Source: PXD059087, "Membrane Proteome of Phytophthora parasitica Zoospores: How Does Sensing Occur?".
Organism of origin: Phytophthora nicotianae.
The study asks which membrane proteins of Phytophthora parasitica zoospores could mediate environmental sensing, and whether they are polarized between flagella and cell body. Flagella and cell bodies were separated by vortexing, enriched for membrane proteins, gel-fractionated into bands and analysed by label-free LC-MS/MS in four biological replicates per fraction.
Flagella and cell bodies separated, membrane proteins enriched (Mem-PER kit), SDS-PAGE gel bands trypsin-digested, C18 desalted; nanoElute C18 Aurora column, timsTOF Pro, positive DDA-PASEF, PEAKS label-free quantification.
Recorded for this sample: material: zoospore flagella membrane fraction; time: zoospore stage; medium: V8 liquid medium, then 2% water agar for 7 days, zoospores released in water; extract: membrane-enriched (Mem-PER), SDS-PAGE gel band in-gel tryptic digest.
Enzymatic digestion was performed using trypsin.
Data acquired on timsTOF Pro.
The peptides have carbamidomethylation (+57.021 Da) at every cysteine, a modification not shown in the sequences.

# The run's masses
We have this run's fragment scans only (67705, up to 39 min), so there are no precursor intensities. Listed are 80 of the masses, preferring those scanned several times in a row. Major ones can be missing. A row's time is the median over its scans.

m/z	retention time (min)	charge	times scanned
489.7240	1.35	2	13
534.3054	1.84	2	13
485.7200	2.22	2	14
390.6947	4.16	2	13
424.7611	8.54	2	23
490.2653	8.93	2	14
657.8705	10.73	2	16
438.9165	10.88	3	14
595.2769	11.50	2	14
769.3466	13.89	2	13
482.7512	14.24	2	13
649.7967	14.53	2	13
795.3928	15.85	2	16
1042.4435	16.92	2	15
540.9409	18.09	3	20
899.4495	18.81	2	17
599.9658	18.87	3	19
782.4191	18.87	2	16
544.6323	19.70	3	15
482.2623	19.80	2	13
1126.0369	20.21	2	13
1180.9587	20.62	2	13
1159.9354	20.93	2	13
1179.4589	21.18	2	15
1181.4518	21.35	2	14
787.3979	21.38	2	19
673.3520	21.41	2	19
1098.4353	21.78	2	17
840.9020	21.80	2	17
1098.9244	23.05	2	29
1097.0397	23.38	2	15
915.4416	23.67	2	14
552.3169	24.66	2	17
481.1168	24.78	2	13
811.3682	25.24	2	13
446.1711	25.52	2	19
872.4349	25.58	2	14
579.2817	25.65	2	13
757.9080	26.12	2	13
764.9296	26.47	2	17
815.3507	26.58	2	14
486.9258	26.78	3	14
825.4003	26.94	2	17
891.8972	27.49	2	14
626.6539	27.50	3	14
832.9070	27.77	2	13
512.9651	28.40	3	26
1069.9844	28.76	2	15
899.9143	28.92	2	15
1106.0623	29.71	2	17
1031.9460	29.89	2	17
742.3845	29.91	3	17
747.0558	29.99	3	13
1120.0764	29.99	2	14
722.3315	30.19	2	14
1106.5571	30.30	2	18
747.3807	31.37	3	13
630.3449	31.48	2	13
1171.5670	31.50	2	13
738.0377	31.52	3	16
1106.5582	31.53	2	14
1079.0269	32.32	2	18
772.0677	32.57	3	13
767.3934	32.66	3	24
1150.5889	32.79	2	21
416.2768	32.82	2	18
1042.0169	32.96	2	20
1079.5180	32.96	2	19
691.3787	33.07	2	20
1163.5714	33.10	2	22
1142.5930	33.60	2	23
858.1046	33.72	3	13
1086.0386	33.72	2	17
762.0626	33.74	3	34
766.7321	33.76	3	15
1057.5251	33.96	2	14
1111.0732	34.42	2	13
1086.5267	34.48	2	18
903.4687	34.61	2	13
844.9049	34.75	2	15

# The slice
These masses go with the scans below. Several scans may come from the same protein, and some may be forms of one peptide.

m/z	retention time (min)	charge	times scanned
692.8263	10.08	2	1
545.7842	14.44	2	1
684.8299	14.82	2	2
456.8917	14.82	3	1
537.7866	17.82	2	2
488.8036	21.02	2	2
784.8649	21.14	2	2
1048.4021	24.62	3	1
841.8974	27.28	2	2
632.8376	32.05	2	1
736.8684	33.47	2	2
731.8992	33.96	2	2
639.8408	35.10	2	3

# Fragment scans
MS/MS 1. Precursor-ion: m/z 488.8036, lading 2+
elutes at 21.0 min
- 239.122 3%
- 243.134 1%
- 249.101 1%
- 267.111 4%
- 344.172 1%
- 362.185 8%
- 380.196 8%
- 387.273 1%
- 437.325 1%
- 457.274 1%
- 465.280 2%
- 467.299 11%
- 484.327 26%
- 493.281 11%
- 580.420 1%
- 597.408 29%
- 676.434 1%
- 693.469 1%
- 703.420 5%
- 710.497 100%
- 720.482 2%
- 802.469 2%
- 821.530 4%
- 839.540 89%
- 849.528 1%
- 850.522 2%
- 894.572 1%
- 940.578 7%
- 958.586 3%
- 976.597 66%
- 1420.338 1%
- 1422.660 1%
Proposed sequence: HELLPIVR, almost certain
Identified fragments:
y3: 387.273
y4: 484.327
y5: 597.408
y6: 710.497
y7: 839.540
b2: 267.111
b3: 380.196
b4: 493.281
b6: 703.420
y4-NH3: 467.299
y6-NH3: 693.469
y7-H2O: 821.530
b2-H2O: 249.101
b3-H2O: 362.185
precursor: 976.597
internal EL: 243.134

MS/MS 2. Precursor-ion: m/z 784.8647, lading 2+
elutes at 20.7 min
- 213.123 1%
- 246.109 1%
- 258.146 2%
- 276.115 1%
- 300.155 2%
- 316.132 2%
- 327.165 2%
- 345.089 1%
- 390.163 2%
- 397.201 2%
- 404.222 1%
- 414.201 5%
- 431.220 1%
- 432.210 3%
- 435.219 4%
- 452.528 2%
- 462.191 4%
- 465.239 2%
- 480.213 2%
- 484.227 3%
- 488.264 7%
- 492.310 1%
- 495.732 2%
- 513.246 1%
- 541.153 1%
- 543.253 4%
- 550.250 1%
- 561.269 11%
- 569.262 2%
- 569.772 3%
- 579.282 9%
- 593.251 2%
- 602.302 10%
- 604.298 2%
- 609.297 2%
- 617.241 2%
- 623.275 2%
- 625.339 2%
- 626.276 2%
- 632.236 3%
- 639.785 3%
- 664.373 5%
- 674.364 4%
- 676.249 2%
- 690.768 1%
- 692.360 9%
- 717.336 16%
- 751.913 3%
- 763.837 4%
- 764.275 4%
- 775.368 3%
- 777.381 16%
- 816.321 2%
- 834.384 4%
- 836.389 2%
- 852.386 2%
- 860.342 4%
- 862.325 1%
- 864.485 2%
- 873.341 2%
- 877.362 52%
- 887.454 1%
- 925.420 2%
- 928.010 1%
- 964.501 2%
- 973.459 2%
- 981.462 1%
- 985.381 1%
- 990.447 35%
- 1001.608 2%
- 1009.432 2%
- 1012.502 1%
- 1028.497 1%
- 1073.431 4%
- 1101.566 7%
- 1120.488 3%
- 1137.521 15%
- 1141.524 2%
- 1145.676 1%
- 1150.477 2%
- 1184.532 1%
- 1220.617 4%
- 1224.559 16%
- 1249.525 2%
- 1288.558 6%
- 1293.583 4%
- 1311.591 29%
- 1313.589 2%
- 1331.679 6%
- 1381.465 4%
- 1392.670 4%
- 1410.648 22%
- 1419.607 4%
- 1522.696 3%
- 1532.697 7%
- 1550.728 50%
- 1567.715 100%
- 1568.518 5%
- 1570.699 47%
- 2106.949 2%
Proposed sequence: SAVSSFICDNGQQR, almost certain
Identified fragments:
y4: 488.264
y5: 602.302
y6: 717.336
y7: 877.362
y8: 990.447
y8++: 495.732
y9: 1137.521
y9++: 569.262
y10: 1224.559
y11: 1311.591
y12: 1410.648
b3: 258.146
b5: 432.210
b6: 579.282
b7: 692.360
b8: 852.386
y7-NH3: 860.342
y11-H2O: 1293.583
b4-H2O: 327.165
b5-H2O: 414.201
b6-H2O: 561.269
b7-H2O: 674.364
b8-H2O: 834.384
b11-H2O: 1120.488
b12-NH3: 1249.525
a7: 664.373

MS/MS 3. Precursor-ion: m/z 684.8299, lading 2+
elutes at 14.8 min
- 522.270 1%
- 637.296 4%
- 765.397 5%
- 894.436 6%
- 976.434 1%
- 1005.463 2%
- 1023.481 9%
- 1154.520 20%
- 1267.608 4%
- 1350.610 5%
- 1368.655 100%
Proposed sequence: TLMEEKDEAFR, almost certain
Identified fragments:
y4: 522.270
y5: 637.296
y6: 765.397
y7: 894.436
y8: 1023.481
y9: 1154.520
y10: 1267.608
b8: 976.434
y8-H2O: 1005.463
precursor: 1368.655

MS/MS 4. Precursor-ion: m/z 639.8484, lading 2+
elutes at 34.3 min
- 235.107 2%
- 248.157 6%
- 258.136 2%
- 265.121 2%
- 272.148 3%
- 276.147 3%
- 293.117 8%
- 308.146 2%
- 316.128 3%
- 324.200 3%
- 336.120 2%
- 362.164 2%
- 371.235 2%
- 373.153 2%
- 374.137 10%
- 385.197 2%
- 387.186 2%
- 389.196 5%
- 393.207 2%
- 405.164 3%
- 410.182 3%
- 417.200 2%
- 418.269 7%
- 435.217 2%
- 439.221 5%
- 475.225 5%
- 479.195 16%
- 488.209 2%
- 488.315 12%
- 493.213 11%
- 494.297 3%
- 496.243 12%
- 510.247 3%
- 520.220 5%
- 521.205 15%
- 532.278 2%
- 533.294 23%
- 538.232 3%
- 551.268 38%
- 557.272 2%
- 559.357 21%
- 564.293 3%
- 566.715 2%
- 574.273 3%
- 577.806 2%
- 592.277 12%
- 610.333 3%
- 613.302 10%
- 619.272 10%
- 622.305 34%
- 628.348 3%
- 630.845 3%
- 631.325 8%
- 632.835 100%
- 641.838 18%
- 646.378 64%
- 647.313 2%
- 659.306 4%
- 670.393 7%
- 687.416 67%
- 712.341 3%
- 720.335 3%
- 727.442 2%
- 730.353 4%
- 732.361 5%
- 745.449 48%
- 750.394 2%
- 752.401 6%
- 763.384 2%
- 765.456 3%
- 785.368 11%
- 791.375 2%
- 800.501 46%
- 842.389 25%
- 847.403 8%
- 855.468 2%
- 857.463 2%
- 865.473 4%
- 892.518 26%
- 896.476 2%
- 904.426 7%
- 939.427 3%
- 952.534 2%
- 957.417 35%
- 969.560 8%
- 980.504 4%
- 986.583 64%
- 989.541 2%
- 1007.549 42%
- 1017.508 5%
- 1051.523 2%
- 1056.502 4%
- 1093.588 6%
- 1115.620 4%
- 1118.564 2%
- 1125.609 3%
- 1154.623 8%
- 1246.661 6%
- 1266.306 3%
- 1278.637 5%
Proposed sequence: YEWIQAVLTR, almost certain
Identified fragments:
y4: 488.315
y5: 559.357
y6: 687.416
y7: 800.501
y8: 986.583
y9: 1115.620
b2: 293.117
b3: 479.195
b4: 592.277
b5: 720.335
b6: 791.375
y3-H2O: 371.235
y6-NH3: 670.393
y8-NH3: 969.560
b4-H2O: 574.273
a2: 265.121
a6: 763.384
precursor-H2O++: 630.845
precursor-NH3++: 631.325
internal EWIQ: 557.272

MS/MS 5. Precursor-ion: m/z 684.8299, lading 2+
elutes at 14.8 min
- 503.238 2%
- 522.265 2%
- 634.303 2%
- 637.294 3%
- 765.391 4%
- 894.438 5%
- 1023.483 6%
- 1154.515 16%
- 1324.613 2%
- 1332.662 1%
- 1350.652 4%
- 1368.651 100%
The same precursor as scan 3 and at about the same time. Recurring here: that scan's y4, y5, y6, y7, y8 and y9.
Proposed sequence: TLMEEKDEAFR, almost certain
Identified fragments:
y4: 522.265
y5: 637.294
y6: 765.391
y7: 894.438
y8: 1023.483
y9: 1154.515
y10++: 634.303
y8-H2O++: 503.238
precursor: 1368.651

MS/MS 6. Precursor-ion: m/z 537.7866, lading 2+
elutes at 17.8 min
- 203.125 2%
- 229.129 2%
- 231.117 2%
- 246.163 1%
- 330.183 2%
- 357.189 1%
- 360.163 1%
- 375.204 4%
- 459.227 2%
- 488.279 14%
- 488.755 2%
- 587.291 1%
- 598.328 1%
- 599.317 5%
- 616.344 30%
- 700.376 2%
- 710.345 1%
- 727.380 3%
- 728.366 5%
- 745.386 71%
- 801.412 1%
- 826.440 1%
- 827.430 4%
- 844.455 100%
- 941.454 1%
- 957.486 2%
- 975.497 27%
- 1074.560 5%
Proposed sequence: VMVEQLEAR, almost certain
Identified fragments:
y3: 375.204
y4: 488.279
y5: 616.344
y6: 745.386
y7: 844.455
y8: 975.497
b2: 231.117
b3: 330.183
b4: 459.227
b5: 587.291
b6: 700.376
y2-NH3: 229.129
y3-H2O: 357.189
y5-H2O: 598.328
y5-NH3: 599.317
y6-H2O: 727.380
y6-NH3: 728.366
y7-H2O: 826.440
y7-NH3: 827.430
y8-H2O: 957.486
a2: 203.125
precursor: 1074.560
internal MVE: 360.163

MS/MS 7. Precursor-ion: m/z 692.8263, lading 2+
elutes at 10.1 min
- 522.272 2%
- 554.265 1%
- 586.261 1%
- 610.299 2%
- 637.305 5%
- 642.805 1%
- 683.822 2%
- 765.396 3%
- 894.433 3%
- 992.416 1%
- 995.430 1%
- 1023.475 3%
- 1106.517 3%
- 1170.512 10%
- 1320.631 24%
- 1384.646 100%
Relative to scan 3, the neutral mass is about 15.99 Da heavier. Shared peaks include that scan's y4, y5, y6, y7 and y8. Shifted by that mass: scan 3's b8 to 992.416, y9 to 1170.512.
Proposed sequence: TLM(ox)EEKDEAFR, almost certain
Identified fragments:
y4: 522.272
y5: 637.305
y6: 765.396
y7: 894.433
y8: 1023.475
y9: 1170.512
b8: 992.416
y9-CH4SO: 1106.517
precursor-H2O++: 683.822
precursor: 1384.646

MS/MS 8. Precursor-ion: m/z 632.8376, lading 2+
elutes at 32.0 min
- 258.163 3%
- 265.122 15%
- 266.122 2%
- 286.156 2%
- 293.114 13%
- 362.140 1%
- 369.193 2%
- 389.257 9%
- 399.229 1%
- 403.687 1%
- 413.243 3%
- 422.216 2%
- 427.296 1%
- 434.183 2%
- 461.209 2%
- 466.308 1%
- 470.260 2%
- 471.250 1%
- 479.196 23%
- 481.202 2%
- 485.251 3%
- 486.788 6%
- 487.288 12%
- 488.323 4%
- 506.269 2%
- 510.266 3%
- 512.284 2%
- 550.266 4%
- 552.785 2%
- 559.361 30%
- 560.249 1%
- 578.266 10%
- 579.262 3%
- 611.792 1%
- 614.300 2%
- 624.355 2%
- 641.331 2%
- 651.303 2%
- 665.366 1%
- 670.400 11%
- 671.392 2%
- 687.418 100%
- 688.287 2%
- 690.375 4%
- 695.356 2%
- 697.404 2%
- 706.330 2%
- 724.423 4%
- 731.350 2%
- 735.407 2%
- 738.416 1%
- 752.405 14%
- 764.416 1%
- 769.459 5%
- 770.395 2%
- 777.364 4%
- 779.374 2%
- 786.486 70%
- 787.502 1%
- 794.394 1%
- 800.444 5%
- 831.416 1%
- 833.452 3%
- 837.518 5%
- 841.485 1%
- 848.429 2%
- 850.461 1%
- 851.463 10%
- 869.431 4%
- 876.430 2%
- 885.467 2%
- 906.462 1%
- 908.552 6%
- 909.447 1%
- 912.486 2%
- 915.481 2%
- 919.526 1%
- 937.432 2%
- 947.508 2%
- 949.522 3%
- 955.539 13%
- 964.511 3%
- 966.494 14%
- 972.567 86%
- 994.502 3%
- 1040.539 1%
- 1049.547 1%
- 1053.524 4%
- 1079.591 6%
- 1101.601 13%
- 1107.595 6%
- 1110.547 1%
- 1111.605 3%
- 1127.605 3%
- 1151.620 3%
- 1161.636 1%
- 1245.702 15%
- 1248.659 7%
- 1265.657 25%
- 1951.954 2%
Proposed sequence: YEWVQAVLTR, almost certain
Identified fragments:
y3: 389.257
y4: 488.323
y5: 559.361
y6: 687.418
y7: 786.486
y8: 972.567
y8++: 486.788
y9: 1101.601
b2: 293.114
b3: 479.196
b4: 578.266
b5: 706.330
b6: 777.364
b7: 876.430
y6-NH3: 670.400
y7-NH3: 769.459
y8-NH3: 955.539
b4-H2O: 560.249
a2: 265.122
a4: 550.266
internal WV-CO: 258.163
internal WV: 286.156
internal WVQA: 485.251

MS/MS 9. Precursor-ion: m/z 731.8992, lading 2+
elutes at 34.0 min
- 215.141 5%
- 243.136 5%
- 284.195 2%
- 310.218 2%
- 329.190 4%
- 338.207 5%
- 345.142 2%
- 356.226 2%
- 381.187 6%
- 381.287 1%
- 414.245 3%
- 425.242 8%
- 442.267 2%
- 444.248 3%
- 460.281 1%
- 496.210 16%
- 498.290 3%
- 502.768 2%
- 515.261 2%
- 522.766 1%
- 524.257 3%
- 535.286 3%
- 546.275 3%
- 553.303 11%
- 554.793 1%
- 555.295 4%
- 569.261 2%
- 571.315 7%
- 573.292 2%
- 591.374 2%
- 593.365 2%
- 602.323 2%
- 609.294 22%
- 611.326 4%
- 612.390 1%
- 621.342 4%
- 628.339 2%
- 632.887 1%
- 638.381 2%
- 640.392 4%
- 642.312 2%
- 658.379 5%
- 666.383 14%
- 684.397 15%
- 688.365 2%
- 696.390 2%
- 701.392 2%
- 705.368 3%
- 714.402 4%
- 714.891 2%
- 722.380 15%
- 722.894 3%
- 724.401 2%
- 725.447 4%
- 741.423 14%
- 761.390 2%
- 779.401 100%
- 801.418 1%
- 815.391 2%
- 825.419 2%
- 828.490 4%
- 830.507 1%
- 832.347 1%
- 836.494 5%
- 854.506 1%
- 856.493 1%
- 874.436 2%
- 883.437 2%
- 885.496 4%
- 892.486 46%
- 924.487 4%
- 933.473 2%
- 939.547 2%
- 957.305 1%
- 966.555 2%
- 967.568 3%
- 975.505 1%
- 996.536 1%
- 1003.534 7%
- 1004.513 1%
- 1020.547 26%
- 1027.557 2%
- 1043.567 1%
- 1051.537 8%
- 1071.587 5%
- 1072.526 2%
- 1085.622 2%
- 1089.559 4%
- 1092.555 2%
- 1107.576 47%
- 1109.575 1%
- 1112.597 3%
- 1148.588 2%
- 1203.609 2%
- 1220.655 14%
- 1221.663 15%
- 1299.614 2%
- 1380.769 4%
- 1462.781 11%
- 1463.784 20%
Proposed sequence: EILSQLGLLDM(ox)SK, almost certain
Identified fragments:
y3: 381.187
y4: 496.210
y5: 609.294
y6: 722.380
y7: 779.401
y8: 892.486
y9: 1020.547
y10: 1107.576
y11: 1220.655
b2: 243.136
b3: 356.226
b5: 571.315
b6: 684.397
b7: 741.423
b8: 854.506
y7-H2O: 761.390
y8-CH4SO: 828.490
y10-H2O: 1089.559
y11-NH3++: 602.323
y12-H2O++: 658.379
b3-H2O: 338.207
b4-H2O: 425.242
b5-H2O: 553.303
b6-H2O: 666.383
b7-NH3: 724.401
b8-H2O: 836.494
a2: 215.141
precursor-H2O++: 722.894
internal ILSQ: 442.267
y11 isotope: 1221.663

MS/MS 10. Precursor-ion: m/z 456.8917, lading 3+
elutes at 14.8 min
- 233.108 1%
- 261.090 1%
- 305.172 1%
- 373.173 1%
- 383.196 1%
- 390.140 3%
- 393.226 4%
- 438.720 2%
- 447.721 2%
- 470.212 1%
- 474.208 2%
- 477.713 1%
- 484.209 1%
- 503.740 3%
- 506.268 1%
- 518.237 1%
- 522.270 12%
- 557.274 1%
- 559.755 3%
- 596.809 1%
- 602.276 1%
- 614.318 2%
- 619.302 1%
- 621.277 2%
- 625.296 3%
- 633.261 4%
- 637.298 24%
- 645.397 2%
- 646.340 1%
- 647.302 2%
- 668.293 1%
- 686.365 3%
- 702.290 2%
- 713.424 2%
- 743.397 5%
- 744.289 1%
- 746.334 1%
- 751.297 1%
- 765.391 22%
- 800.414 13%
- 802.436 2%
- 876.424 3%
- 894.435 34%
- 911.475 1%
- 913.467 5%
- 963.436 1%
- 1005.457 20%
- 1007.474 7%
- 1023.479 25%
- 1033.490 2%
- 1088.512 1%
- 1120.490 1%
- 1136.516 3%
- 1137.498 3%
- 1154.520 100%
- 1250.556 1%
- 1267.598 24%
Same neutral mass as scan 3, at another charge and at about the same time. The peaks in common include that scan's y4, y5, y6, y7, y8, y9 and y10.
Proposed sequence: TLMEEKDEAFR, almost certain
Identified fragments:
y3: 393.226
y4: 522.270
y5: 637.298
y6: 765.391
y6++: 383.196
y7: 894.435
y7++: 447.721
y8: 1023.479
y9: 1154.520
y10: 1267.598
y7-H2O: 876.424
y7-H2O++: 438.720
y9-H2O: 1136.516
y9-NH3: 1137.498
y10-H2O++: 625.296
internal ME: 261.090
internal EKD: 373.173

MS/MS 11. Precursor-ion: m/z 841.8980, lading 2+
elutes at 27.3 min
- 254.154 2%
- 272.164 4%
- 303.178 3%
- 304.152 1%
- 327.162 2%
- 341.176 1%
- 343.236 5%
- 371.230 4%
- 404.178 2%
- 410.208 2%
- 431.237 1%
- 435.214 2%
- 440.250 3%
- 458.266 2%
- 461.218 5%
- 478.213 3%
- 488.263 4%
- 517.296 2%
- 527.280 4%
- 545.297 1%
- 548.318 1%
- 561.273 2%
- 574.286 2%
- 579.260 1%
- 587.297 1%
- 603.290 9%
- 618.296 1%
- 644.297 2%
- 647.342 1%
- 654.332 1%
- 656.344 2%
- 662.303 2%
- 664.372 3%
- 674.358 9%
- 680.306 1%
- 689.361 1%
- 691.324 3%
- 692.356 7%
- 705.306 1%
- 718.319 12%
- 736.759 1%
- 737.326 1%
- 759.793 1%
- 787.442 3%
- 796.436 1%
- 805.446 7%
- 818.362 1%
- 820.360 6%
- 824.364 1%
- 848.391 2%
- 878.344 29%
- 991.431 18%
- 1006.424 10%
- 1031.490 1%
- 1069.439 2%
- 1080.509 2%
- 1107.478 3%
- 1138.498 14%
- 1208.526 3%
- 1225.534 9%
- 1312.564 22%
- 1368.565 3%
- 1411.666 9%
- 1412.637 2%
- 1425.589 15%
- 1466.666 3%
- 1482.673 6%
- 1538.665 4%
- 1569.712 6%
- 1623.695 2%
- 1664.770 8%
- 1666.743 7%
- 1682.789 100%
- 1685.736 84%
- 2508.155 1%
Proposed sequence: LSAVSSFICDN(deam)GQQR, almost certain
Identified fragments:
y2: 303.178
y3: 431.237
y4: 488.263
y5: 603.290
y6: 718.319
y7: 878.344
y8: 991.431
y9: 1138.498
y10: 1225.534
y11: 1312.564
y13: 1482.673
y14: 1569.712
b3: 272.164
b4: 371.230
b5: 458.266
b6: 545.297
b7: 692.356
b8: 805.446
b10: 1080.509
y10-NH3: 1208.526
b3-H2O: 254.154
b5-H2O: 440.250
b6-H2O: 527.280
b7-H2O: 674.358
b8-H2O: 787.442
a4: 343.236
a7: 664.372
precursor: 1682.789

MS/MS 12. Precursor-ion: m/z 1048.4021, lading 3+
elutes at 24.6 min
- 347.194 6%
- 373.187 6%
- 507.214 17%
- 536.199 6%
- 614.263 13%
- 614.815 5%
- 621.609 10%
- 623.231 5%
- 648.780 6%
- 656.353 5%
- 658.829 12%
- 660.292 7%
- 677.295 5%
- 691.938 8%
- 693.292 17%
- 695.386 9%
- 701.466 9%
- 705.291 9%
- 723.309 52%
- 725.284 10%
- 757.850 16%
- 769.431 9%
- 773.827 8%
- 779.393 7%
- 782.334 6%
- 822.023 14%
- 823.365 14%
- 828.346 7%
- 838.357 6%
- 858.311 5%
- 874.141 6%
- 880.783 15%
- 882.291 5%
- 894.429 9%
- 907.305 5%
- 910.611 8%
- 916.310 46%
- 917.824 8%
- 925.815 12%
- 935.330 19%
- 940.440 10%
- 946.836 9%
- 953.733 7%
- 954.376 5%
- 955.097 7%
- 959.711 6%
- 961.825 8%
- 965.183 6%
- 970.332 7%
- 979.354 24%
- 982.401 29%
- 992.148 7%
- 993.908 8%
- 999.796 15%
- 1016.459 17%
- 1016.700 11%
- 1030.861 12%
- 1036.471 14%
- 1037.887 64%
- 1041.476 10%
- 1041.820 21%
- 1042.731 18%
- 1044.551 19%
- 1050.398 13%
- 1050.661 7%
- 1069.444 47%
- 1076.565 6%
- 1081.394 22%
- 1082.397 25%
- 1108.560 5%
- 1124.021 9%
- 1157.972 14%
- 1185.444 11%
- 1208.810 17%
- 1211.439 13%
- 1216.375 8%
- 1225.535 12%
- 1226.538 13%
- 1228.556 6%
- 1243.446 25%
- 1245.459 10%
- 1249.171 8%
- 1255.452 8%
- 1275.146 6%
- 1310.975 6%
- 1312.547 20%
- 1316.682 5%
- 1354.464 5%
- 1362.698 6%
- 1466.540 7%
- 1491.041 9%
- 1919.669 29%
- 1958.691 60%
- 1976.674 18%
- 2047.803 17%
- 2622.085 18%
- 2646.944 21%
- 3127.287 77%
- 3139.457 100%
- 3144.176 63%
Proposed sequence: VNDGICDCCDGSDEYASGVSCVSECAEK, highly likely
Identified fragments:
y3: 347.194
y4: 507.214
y6: 723.309
y8: 982.401
y9: 1069.444
y11: 1225.535
y12: 1312.547
y14++: 773.827
y15++: 838.357
y21++: 1185.444
y6-H2O: 705.291
b18-NH3: 1958.691
precursor-NH3+++: 1042.731
y11 isotope: 1226.538

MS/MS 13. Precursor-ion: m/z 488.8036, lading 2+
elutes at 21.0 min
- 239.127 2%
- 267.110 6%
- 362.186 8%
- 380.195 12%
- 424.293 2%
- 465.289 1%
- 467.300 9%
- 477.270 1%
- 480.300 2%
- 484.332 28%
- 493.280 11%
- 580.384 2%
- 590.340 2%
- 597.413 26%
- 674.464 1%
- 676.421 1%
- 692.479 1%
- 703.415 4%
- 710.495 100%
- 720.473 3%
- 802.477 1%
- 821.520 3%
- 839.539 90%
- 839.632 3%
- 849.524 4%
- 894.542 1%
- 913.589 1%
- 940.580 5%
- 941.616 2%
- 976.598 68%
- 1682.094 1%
The same precursor as scan 1 and at about the same time. Shared peaks include scan 1's b2, b3, b4, b6, y4, y5, y6 and y7.
Proposed sequence: HELLPIVR, almost certain
Identified fragments:
y4: 484.332
y5: 597.413
y6: 710.495
y7: 839.539
b2: 267.110
b3: 380.195
b4: 493.280
b5: 590.340
b6: 703.415
b7: 802.477
y4-NH3: 467.300
y5-NH3: 580.384
y7-H2O: 821.520
b3-H2O: 362.186
precursor: 976.598

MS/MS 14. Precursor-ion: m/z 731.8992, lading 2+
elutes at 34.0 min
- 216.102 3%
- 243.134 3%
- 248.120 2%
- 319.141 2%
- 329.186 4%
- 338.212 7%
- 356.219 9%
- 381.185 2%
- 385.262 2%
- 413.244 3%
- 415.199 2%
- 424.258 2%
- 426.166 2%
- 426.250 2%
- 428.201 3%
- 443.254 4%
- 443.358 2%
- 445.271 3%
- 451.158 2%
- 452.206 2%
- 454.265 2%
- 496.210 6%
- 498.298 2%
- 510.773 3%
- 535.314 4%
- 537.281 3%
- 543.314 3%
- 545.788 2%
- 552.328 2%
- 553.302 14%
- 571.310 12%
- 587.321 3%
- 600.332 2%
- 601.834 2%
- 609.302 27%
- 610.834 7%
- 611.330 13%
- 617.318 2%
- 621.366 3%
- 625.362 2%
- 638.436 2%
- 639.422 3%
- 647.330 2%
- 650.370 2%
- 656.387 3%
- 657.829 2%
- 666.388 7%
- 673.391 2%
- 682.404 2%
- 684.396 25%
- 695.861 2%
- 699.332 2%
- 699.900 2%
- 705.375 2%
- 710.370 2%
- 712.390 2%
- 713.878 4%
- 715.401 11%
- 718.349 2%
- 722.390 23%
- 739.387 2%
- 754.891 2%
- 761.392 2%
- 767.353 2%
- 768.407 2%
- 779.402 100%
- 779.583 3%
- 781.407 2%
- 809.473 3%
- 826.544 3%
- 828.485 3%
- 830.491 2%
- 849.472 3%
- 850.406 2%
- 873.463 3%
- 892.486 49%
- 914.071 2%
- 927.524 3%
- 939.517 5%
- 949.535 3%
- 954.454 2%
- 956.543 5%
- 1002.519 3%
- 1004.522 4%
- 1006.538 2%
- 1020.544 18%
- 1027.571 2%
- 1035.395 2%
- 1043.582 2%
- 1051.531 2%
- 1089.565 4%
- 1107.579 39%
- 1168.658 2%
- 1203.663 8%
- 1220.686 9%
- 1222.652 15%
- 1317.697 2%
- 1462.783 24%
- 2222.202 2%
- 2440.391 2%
Same precursor as scan 9 and at about the same time. Recurring here: that scan's b6, y3, y4, y5, y7, y8, y9 and y10.
Proposed sequence: EILSQLGLLDM(ox)SK, almost certain
Identified fragments:
y3: 381.185
y4: 496.210
y5: 609.302
y7: 779.402
y8: 892.486
y9: 1020.544
y9++: 510.773
y10: 1107.579
y11++: 610.834
b2: 243.134
b3: 356.219
b4: 443.254
b5: 571.310
b6: 684.396
y7-CH4SO: 715.401
y7-H2O: 761.392
y8-CH4SO: 828.485
y9-CH4SO: 956.543
y10-CH4SO: 1043.582
y10-H2O: 1089.565
y11-H2O++: 601.834
b3-H2O: 338.212
b5-H2O: 553.302
b6-H2O: 666.388
a5: 543.314
precursor-CH4SO++: 699.900
precursor: 1462.783
internal LSQ: 329.186

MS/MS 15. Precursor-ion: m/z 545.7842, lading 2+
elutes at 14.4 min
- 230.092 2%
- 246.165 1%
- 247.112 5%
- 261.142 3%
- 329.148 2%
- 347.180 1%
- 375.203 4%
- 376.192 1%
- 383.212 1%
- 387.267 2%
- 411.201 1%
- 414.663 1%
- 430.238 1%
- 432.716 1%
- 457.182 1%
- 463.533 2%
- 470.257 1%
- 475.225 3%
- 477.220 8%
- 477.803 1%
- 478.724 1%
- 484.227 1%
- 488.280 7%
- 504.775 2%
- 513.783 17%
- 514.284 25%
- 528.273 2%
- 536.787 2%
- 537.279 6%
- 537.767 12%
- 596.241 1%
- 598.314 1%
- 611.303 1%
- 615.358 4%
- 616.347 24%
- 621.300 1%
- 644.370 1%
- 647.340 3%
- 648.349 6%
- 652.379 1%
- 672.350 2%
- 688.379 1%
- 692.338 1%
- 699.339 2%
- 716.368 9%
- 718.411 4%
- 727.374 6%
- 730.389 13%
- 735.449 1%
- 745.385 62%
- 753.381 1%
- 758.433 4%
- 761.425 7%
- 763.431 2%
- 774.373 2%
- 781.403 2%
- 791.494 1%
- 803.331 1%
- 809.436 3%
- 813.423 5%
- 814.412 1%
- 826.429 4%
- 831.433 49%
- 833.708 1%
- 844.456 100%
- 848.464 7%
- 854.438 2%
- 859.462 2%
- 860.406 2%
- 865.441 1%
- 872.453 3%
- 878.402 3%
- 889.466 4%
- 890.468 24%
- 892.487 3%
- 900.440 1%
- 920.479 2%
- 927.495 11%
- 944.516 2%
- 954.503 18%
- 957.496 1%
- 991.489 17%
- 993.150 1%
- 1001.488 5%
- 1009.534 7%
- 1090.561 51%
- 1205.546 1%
Relative to scan 6, the neutral mass is about 16.00 Da heavier. The peaks in common include that scan's y3, y4, y5, y6 and y7. Moved by the same mass: that scan's b2 to 247.112, b4 to 475.225, b6 to 716.368, y8 to 991.489.
Proposed sequence: VM(ox)VEQLEAR, almost certain
Identified fragments:
y3: 375.203
y4: 488.280
y5: 616.347
y6: 745.385
y7: 844.456
y8: 991.489
b2: 247.112
b4: 475.225
b6: 716.368
y6-H2O: 727.374
y8-CH4SO: 927.495
b6-NH3: 699.339
precursor-CH4SO++: 513.783
precursor-H2O++: 536.787
precursor-NH3++: 537.279
precursor: 1090.561
Probable co-eluting peptide: M(ox)LTDNNLVR (2+, m/z 546.28): y5 615.358, y6 730.389, y7 831.433, y8 944.516

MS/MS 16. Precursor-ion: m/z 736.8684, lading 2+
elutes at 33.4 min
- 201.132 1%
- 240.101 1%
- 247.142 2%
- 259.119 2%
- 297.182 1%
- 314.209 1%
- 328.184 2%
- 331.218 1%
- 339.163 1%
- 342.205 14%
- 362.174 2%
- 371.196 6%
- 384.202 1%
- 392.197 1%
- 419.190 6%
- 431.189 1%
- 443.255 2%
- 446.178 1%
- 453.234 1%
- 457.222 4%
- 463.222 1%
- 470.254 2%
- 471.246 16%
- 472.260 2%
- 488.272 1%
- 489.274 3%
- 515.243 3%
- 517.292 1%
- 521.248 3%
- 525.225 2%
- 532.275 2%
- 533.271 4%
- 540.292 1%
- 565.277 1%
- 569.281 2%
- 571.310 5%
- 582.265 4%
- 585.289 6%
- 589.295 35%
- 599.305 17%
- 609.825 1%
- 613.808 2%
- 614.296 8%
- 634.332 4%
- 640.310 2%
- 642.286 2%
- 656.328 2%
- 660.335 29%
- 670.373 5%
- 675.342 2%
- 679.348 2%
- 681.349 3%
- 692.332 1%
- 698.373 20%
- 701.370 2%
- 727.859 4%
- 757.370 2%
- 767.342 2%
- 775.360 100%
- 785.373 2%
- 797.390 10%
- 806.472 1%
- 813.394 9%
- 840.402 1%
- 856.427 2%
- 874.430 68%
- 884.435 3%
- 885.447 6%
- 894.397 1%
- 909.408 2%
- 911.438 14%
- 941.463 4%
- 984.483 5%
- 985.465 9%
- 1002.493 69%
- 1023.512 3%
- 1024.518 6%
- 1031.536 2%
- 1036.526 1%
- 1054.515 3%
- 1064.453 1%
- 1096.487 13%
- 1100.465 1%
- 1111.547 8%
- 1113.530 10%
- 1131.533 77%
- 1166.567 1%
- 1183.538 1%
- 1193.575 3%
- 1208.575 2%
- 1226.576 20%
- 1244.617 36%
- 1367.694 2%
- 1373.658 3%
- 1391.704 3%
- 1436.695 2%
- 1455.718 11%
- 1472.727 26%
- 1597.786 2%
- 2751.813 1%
Proposed sequence: DLIEQVDAGLEDR, almost certain
Identified fragments:
y3: 419.190
y4: 532.275
y5: 589.295
y6: 660.335
y7: 775.360
y8: 874.430
y9: 1002.493
y10: 1131.533
y11: 1244.617
y12++: 679.348
b3: 342.205
b4: 471.246
b5: 599.305
b6: 698.373
b7: 813.394
b8: 884.435
b9: 941.463
y4-NH3: 515.243
y8-H2O: 856.427
y9-H2O: 984.483
y9-NH3: 985.465
y10-H2O: 1113.530
y11-H2O++: 613.808
y11-NH3++: 614.296
b4-H2O: 453.234
b6-NH3: 681.349
b10-H2O: 1036.526
b11-NH3: 1166.567
a3: 314.209
a4: 443.255
a5: 571.310
precursor-H2O++: 727.859
precursor: 1472.727
internal IEQ: 371.196

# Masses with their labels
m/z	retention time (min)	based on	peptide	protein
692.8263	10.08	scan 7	TLM(ox)EEKDEAFR	Glucosidase 2 subunit beta (A0A0W8DTZ5)
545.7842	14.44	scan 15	VM(ox)VEQLEAR	Glucosidase 2 subunit beta (A0A0W8DTZ5)
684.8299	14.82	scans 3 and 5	TLMEEKDEAFR	Glucosidase 2 subunit beta (A0A0W8DTZ5)
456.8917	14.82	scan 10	TLMEEKDEAFR	Glucosidase 2 subunit beta (A0A0W8DTZ5)
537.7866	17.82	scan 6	VMVEQLEAR	Glucosidase 2 subunit beta (A0A0W8DTZ5)
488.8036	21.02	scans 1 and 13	HELLPIVR	Glucosidase 2 subunit beta (A0A0W8DTZ5)
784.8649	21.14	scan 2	SAVSSFICDNGQQR	Glucosidase 2 subunit beta (A0A0W8DTZ5)
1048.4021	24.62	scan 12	VNDGICDCCDGSDEYASGVSCVSECAEK	Glucosidase 2 subunit beta (A0A0W8DTZ5)
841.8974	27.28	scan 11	LSAVSSFICDN(deam)GQQR	Glucosidase 2 subunit beta (A0A0W8DTZ5)
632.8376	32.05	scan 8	YEWVQAVLTR	a variant or close relative of Glucosidase 2 subunit beta (A0A0W8DTZ5)
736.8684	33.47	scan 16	DLIEQVDAGLEDR	Glucosidase 2 subunit beta (A0A0W8DTZ5)
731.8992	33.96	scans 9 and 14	EILSQLGLLDM(ox)SK	Glucosidase 2 subunit beta (A0A0W8DTZ5)
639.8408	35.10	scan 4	YEWIQAVLTR	Glucosidase 2 subunit beta (A0A0W8DTZ5)

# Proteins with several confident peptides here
- Scans 1, 2, 3, 4, 5, 6, 7, 8, 9, 10, 11, 12, 13, 14, 15 and 16: 10 peptides of Glucosidase 2 subunit beta (AM588_10009735, A0A0W8DTZ5) or of its close relatives.